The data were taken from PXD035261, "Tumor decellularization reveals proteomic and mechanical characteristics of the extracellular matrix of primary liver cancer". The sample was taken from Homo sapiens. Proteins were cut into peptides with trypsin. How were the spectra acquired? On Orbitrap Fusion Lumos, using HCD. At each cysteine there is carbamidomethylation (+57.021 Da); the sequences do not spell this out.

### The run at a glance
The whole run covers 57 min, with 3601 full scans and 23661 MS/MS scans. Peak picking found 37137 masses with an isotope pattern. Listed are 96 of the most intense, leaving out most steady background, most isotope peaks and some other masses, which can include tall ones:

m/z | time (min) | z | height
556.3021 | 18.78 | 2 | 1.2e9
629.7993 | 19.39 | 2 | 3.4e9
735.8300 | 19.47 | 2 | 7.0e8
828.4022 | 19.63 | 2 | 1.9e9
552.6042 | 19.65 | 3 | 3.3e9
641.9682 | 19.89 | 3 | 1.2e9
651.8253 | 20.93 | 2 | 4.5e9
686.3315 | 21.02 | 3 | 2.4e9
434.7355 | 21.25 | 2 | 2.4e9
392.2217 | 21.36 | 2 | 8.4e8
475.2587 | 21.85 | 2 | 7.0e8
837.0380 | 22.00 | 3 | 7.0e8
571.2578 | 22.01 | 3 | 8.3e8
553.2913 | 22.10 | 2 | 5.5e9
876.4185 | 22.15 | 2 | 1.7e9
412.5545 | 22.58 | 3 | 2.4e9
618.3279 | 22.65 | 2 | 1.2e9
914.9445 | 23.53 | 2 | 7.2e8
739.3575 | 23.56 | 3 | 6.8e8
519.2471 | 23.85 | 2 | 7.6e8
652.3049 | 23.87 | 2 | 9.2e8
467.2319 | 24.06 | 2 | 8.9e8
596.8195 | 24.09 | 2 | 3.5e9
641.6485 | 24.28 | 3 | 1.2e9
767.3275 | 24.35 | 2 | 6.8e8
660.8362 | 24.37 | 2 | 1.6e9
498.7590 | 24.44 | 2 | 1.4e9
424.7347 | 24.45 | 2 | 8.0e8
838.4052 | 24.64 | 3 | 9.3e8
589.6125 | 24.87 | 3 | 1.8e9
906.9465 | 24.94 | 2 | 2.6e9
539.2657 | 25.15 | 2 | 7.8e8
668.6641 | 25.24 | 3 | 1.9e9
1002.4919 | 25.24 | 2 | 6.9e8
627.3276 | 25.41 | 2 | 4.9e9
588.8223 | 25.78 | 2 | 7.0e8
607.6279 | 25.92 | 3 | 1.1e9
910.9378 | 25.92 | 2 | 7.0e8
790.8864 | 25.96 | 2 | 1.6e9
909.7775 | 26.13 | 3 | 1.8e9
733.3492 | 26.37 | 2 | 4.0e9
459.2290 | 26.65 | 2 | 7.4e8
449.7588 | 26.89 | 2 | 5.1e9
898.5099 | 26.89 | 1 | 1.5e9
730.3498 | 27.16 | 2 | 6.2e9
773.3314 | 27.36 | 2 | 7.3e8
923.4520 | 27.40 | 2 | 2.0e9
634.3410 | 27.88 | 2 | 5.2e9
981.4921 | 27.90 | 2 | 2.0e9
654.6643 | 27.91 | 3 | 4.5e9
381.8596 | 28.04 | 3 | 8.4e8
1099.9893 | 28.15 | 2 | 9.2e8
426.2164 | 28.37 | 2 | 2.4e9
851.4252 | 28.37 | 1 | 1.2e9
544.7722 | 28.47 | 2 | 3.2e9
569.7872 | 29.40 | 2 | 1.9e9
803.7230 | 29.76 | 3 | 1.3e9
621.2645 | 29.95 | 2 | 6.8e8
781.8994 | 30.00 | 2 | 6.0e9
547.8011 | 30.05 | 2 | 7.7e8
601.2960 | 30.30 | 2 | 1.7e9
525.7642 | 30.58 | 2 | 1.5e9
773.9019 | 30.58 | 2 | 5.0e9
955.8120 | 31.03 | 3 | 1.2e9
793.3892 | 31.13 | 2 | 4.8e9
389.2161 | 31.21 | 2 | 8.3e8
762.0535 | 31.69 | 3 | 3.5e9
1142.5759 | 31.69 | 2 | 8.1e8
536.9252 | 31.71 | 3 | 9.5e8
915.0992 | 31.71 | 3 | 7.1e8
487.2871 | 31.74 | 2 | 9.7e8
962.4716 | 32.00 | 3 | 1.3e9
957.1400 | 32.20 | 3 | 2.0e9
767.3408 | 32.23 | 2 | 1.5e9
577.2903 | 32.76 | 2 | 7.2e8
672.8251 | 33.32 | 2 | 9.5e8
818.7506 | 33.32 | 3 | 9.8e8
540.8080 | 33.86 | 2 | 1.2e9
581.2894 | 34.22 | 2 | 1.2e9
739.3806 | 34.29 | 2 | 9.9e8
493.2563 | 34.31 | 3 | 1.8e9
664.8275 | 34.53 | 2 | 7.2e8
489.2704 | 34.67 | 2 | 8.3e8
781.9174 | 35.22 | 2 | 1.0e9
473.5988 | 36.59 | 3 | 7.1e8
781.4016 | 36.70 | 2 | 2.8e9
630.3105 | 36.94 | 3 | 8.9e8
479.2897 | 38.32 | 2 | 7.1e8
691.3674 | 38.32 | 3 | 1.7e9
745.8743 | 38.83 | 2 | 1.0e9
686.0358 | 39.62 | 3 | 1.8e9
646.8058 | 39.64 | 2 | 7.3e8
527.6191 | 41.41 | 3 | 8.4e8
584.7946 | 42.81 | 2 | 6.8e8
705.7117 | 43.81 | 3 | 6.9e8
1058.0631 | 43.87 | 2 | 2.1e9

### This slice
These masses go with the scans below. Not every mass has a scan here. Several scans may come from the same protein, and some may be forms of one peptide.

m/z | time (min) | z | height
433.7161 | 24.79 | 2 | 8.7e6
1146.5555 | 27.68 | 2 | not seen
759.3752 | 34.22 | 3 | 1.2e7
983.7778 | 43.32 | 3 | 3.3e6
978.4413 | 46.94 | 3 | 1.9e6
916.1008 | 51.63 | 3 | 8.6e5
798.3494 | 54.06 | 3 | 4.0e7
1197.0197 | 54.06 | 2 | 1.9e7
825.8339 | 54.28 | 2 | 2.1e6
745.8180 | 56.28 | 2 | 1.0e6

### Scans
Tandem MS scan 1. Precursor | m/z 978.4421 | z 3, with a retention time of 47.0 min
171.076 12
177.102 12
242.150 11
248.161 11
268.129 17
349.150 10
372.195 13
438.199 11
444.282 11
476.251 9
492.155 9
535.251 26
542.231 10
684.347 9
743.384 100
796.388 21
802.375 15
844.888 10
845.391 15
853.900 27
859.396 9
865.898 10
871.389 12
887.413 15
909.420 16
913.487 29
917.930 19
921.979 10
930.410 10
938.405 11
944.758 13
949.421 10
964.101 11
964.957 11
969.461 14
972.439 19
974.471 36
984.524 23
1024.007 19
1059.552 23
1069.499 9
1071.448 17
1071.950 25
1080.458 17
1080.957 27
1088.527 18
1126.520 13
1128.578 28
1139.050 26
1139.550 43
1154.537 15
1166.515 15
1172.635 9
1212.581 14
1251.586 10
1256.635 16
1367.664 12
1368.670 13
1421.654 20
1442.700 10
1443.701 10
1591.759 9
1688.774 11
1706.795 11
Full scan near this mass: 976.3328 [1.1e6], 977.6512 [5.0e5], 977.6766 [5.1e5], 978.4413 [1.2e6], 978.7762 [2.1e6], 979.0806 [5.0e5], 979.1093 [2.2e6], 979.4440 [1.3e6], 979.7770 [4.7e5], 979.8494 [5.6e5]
Peak identities: y2 at 248.16, y4 at 444.28, b4-H2O at 492.16, y14++ at 796.39, y15-H2O++ at 844.89, y15-NH3++ at 845.39, y15++ at 853.90, y16-NH3++ at 909.42, y16++ at 917.93, p-H2O+++ at 972.44, y17++ at 974.47, y9-H2O at 984.52, y18++ at 1024.01, y10 at 1059.55, y19++ at 1088.53, y20++ at 1139.05, y20++ M+1 at 1139.55, y11 at 1172.64, y21++ at 1212.58, y13-NH3 at 1443.70, y14 at 1591.76, y15-H2O at 1688.77, y15 at 1706.80
Possible identities:
1. EGYCFTEVLQN[Deamidated]MCQIGSSNRNPVTK, 98%

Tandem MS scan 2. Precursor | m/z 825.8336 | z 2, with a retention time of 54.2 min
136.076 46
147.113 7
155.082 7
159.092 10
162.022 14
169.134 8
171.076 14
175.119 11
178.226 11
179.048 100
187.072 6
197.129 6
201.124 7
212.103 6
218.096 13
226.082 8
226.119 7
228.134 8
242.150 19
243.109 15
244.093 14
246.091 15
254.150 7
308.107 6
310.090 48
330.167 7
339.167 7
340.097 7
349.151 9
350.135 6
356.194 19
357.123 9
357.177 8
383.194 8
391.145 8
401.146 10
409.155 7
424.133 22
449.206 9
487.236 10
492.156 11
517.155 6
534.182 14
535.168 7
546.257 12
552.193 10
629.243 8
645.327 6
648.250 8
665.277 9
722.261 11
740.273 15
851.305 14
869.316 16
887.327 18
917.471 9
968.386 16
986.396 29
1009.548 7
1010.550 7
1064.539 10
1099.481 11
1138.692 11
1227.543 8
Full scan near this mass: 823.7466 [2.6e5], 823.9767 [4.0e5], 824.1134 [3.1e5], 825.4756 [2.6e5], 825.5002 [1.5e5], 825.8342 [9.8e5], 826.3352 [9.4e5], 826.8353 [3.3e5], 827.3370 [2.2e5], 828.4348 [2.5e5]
Peak identities: immonium Y at 136.08, y1 at 179.05, b2 at 187.07, int NM-CO at 218.10, int LQ at 242.15, int QN at 243.11, int NM at 246.09, int CF at 308.11, y2 at 310.09, int TEV at 330.17, b3 at 350.14, int LQN at 356.19, int CFT-H2O at 391.15, int CFT at 409.16, y3 at 424.13, int LQNM at 487.24, b4-H2O at 492.16, y4-H2O at 534.18, y4-NH3 at 535.17, y4 at 552.19, y5-NH3 at 648.25, y5 at 665.28, b6-H2O at 740.27, b7-H2O at 869.32, b7 at 887.33, b8-H2O at 968.39, b8 at 986.40, b9 at 1099.48, b10 at 1227.54
Possible identities:
1. EGYCFTEVLQNMC, 99%

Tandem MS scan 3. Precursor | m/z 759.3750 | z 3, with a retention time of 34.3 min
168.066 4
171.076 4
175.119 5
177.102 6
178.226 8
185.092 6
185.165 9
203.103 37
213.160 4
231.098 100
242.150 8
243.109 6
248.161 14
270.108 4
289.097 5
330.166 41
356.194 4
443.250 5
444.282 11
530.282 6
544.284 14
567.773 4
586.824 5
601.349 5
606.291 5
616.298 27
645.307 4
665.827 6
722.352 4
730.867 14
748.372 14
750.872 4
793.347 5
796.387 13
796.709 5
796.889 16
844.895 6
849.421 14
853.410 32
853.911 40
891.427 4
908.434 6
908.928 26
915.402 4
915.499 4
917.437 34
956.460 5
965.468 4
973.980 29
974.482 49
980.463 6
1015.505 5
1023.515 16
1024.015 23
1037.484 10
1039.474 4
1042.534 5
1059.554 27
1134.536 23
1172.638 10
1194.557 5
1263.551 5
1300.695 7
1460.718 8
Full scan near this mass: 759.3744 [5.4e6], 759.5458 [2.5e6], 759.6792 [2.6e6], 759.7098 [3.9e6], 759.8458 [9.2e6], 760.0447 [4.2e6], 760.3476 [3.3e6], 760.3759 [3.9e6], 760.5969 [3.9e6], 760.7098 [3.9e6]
Compared with scan 1, the neutral mass is about 657.20 Da lighter. The peaks in common include scan 1's y2, y4, y10, y11 and y14++.
Peak identities: int VL-CO at 185.17, a2 at 203.10, int VL at 213.16, b2 at 231.10, int LQ at 242.15, int QN at 243.11, y2 at 248.16, int CQ at 289.10, b3 at 330.17, int LQN at 356.19, b4 at 443.25, y4 at 444.28, y10++ at 530.28, y11++ at 586.82, y13-NH3++ at 722.35, y13++ at 730.87, y14++ at 796.39, y14++ M+1 at 796.89, y15-NH3++ at 844.90, y15++ at 853.41, y15++ M+1 at 853.91, y16-H2O++ at 908.43, y16-NH3++ at 908.93, y8 at 915.50, y16++ at 917.44, y17-NH3++ at 965.47, y17++ at 973.98, y17++ M+1 at 974.48, y18++ at 1023.52, y18++ M+1 at 1024.02, y10-NH3 at 1042.53, y10 at 1059.55, y11 at 1172.64, y12 at 1300.70, y13 at 1460.72
Possible identities:
1. TEVLQNMCQIGSSNRNPVTK, 99%

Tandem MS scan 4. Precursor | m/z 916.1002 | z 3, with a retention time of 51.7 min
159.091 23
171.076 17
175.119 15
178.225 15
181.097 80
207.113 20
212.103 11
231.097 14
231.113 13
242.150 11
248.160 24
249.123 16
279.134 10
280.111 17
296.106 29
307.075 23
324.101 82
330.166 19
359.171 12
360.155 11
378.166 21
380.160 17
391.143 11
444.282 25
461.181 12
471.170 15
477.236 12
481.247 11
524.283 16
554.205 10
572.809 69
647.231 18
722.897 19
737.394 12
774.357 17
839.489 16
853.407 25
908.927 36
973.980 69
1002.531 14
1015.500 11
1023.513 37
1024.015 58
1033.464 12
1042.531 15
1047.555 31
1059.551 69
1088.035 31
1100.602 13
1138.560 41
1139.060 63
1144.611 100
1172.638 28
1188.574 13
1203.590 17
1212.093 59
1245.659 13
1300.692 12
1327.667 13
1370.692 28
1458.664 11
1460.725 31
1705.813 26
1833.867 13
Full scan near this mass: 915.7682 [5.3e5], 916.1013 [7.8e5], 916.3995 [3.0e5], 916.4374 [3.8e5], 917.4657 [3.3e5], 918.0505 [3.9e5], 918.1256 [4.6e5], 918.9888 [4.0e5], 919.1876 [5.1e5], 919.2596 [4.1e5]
Relative to scan 3, this peptide measures about 470.18 Da heavier. Shared peaks include scan 3's y4, y10, y11, y12, y13, y15++, y17++ and y18++.
Peak identities: int NP at 212.10, int TE at 231.10, int FT-H2O at 231.11, int LQ at 242.15, y2 at 248.16, int FT at 249.12, a2 at 296.11, b2 at 324.10, int TEV at 330.17, int FTE-H2O at 360.16, int FTE at 378.17, y4 at 444.28, b3 at 471.17, int FTEV at 477.24, b4-H2O at 554.21, y15++ at 853.41, y16-NH3++ at 908.93, y17++ at 973.98, y9 at 1002.53, y18++ at 1023.51, y18++ M+1 at 1024.02, y10-NH3 at 1042.53, y10 at 1059.55, y19++ at 1088.04, y20++ at 1138.56, y20++ M+1 at 1139.06, y11 at 1172.64, y21-NH3++ at 1203.59, y21++ at 1212.09, y12 at 1300.69, y13 at 1460.73, y15 at 1705.81, y16 at 1833.87
Possible identities:
1. YCFTEVLQNMCQIGSSNRNPVTK, 99%

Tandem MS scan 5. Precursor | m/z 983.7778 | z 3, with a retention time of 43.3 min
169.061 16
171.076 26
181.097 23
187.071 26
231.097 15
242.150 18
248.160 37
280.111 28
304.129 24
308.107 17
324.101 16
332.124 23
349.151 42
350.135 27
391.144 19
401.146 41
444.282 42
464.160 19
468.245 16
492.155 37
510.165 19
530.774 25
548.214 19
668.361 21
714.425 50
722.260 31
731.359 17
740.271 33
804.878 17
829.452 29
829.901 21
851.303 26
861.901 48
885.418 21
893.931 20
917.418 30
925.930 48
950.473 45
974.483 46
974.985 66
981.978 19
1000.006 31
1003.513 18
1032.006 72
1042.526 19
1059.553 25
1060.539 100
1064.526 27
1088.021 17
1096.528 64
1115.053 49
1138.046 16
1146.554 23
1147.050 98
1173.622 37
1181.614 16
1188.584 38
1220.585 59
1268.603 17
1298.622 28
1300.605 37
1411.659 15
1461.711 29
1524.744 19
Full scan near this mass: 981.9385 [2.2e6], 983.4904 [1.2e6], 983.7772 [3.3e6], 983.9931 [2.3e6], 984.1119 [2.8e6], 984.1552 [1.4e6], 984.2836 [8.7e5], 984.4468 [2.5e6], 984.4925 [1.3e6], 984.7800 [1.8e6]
Against scan 1, this peptide measures about 16.01 Da heavier. The peaks in common include that scan's y2 and y4. Moved by the same mass, divided by the ion's charge: that scan's y15++ to 861.90, y16++ to 925.93, y18++ to 1032.01, y19++ to 1096.53, y20++ to 1147.05.
Peak identities: b2-H2O at 169.06, b2 at 187.07, int TE at 231.10, int LQ at 242.15, y2 at 248.16, int CF-CO at 280.11, int CF at 308.11, int YC at 324.10, b3-H2O at 332.12, b3 at 350.14, y4 at 444.28, b4-H2O at 492.16, b4 at 510.17, y10++ at 530.77, y6 at 714.43, y13++ at 731.36, b6-H2O at 740.27, y14++ at 804.88, y7 at 829.45, y15-CH4SO++ at 829.90, y15++ at 861.90, y16-CH4SO++ at 893.93, y16-NH3++ at 917.42, y16++ at 925.93, y18-CH4SO++ at 1000.01, y9 at 1003.51, y18++ at 1032.01, y10-H2O at 1042.53, y10 at 1060.54, y19-CH4SO++ at 1064.53, y19-NH3++ at 1088.02, y19++ at 1096.53, y20-CH4SO++ at 1115.05, y20-H2O++ at 1138.05, y20++ at 1147.05, y11 at 1173.62, y21-CH4SO++ at 1188.58, y21++ at 1220.59, y22-CH4SO++ at 1268.60, y22++ at 1300.61, y13 at 1461.71
Possible identities:
1. EGYCFTEVLQNM[Oxidation]CQIGSSN[Deamidated]RNPVTK, 85%
2. EGYCFTEVLQNM[Oxidation]CQIGSSNRN[Deamidated]PVTK, 10%
The fragments leave the site open.

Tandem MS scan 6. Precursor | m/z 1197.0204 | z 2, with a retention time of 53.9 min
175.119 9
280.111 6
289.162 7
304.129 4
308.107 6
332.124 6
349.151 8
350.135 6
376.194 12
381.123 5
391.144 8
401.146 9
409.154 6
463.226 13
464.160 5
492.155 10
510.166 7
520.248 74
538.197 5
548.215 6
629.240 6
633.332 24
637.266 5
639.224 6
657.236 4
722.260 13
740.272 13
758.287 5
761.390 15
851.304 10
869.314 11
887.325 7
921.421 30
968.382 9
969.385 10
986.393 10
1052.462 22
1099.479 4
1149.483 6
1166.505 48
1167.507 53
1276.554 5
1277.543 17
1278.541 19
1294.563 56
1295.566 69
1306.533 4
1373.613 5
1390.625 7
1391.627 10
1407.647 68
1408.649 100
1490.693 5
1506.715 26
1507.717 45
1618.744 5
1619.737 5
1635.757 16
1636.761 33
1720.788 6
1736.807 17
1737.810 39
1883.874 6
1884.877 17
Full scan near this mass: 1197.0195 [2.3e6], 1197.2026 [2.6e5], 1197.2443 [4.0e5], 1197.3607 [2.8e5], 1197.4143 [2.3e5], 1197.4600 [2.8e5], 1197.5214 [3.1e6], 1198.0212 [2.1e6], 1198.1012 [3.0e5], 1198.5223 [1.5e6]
Compared with scan 2, the neutral mass is about 742.37 Da heavier. The peaks in common include scan 2's b3, b7, b8 and b9. Shifted by that mass: scan 2's y1 to 921.42 (y8 here), y2 to 1052.46 (y9 here), y3 to 1166.51 (y10 here), y4 to 1294.56 (y11 here), y5 to 1407.65 (y12 here).
Peak identities: y1 at 175.12, int CF-CO at 280.11, y2 at 289.16, int CF at 308.11, b3-H2O at 332.12, b3 at 350.14, y3 at 376.19, int GYC at 381.12, int CFT-H2O at 391.14, int CFT at 409.15, y4 at 463.23, b4-H2O at 492.16, b4 at 510.17, y5 at 520.25, int CFTE at 538.20, a5 at 629.24, y6 at 633.33, b5-H2O at 639.22, b5 at 657.24, b6-H2O at 740.27, b6 at 758.29, y7 at 761.39, b7-H2O at 869.31, b7 at 887.33, y8 at 921.42, b8-H2O at 968.38, b8-H2O M+1 at 969.39, b8 at 986.39, y9 at 1052.46, b9 at 1099.48, y10-NH3 at 1149.48, y10 at 1166.51, y10 M+1 at 1167.51, y11-H2O at 1276.55, y11-NH3 at 1277.54, y11-NH3 M+1 at 1278.54, y11 at 1294.56, y11 M+1 at 1295.57, y12-NH3 at 1390.63, y12-NH3 M+1 at 1391.63, y12 at 1407.65, y12 M+1 at 1408.65, y13 at 1506.72, y13 M+1 at 1507.72, y14-NH3 at 1618.74, y14-NH3 M+1 at 1619.74, y14 at 1635.76, y15 at 1736.81, y16 at 1883.87
Possible identities:
1. EGYCFTEVLQNMCQIGSSNR, 99%

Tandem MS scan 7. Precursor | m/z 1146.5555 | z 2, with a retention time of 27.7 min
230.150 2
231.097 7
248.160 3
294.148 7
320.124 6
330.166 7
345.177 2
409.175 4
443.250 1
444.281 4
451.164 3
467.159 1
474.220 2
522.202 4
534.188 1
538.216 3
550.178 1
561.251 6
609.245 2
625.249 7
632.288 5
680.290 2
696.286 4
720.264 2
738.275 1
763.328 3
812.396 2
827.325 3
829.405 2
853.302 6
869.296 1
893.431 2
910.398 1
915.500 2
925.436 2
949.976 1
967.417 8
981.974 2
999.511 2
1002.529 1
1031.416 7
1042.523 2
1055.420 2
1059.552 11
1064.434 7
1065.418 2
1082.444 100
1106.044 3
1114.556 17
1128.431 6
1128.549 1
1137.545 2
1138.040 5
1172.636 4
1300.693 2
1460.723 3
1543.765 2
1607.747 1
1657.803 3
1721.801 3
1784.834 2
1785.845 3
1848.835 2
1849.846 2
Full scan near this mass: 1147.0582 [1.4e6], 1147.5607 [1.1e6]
Against scan 3, this peptide measures about 15.99 Da heavier. Shared peaks include that scan's b4, y2, y4, y8, y10, y11, y12 and y13. Shifted by that mass, divided by the ion's charge: that scan's y16++ to 925.44, y17++ to 981.97.
Peak identities: y2-H2O at 230.15, b2 at 231.10, y2 at 248.16, b3 at 330.17, int IGSS at 345.18, b4 at 443.25, y4 at 444.28, y16-CH4SO++ at 893.43, y8 at 915.50, y16++ at 925.44, y17-CH4SO++ at 949.98, y17++ at 981.97, y9 at 1002.53, y10-NH3 at 1042.52, y10 at 1059.55, p-CH4SO++ at 1114.56, p-H2O++ at 1137.55, p-NH3++ at 1138.04, y11 at 1172.64, y12 at 1300.69, y13 at 1460.72, y14-CH4SO at 1543.77, y14 at 1607.75, y15-CH4SO at 1657.80, y15 at 1721.80, b16-CH4SO at 1784.83, b16-CH4SO M+1 at 1785.85, b16 at 1848.84, y16 at 1849.85
Possible identities:
1. TEVLQNM[Oxidation]CQIGSSNRNPVTK, 99%

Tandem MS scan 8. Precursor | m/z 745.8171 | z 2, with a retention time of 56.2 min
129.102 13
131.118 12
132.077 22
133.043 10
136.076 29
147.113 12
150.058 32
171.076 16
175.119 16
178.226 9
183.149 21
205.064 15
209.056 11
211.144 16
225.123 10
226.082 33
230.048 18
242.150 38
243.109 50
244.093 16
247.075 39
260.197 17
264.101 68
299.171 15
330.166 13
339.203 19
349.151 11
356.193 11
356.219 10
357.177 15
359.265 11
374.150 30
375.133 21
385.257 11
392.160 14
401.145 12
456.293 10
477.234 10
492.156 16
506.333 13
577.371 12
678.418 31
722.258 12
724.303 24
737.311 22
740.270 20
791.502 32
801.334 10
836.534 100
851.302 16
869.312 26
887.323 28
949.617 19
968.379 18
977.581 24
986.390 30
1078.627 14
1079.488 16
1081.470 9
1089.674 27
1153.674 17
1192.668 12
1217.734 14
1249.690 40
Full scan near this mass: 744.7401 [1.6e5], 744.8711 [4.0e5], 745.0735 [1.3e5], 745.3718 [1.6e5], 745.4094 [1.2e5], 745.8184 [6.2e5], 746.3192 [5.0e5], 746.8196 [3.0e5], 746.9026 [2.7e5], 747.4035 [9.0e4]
Against scan 2, the neutral mass is about 160.03 Da lighter. Recurring here: scan 2's b7 and b8. Shifted by that mass: that scan's y2 to 150.06 (y1 here), y3 to 264.10 (y2 here), y4 to 392.16 (y3 here).
Peak identities: immonium C(cam) at 133.04, immonium Y at 136.08, y1 at 150.06, y2-NH3 at 247.08, y2 at 264.10, int TEV at 330.17, int LQN at 356.19, y3-H2O at 374.15, y3-NH3 at 375.13, y3 at 392.16, int FTEV at 477.23, b4-H2O at 492.16, p-NH3++ at 737.31, b6-H2O at 740.27, b7-H2O at 869.31, b7 at 887.32, b8-H2O at 968.38, b8 at 986.39, b9-H2O at 1081.47
Possible identities:
1. EGYCFTEVLQNM, 90%

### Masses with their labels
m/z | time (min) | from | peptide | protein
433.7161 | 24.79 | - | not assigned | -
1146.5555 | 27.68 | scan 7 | TEVLQNM[Oxidation]CQIGSSNRNPVTK | FBN1
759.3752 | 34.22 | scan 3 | TEVLQNMCQIGSSNRNPVTK | FBN1
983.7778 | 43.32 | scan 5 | EGYCFTEVLQNM[Oxidation]CQIGSSN[Deamidated]RNPVTK (site uncertain) | FBN1
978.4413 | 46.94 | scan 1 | EGYCFTEVLQN[Deamidated]MCQIGSSNRNPVTK | FBN1
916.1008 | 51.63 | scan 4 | YCFTEVLQNMCQIGSSNRNPVTK | FBN1
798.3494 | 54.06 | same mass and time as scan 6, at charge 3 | EGYCFTEVLQNMCQIGSSNR | FBN1
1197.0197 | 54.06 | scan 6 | EGYCFTEVLQNMCQIGSSNR | FBN1
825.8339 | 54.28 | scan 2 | EGYCFTEVLQNMC | FBN1
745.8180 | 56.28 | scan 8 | EGYCFTEVLQNM | FBN1

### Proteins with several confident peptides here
- Scans 1, 2, 3, 4, 5, 6, 7 and 8: 6 peptides of Fibrillin-1 (FBN1, P35555). These scans cover residues 2336-2360 of its 2871 residues.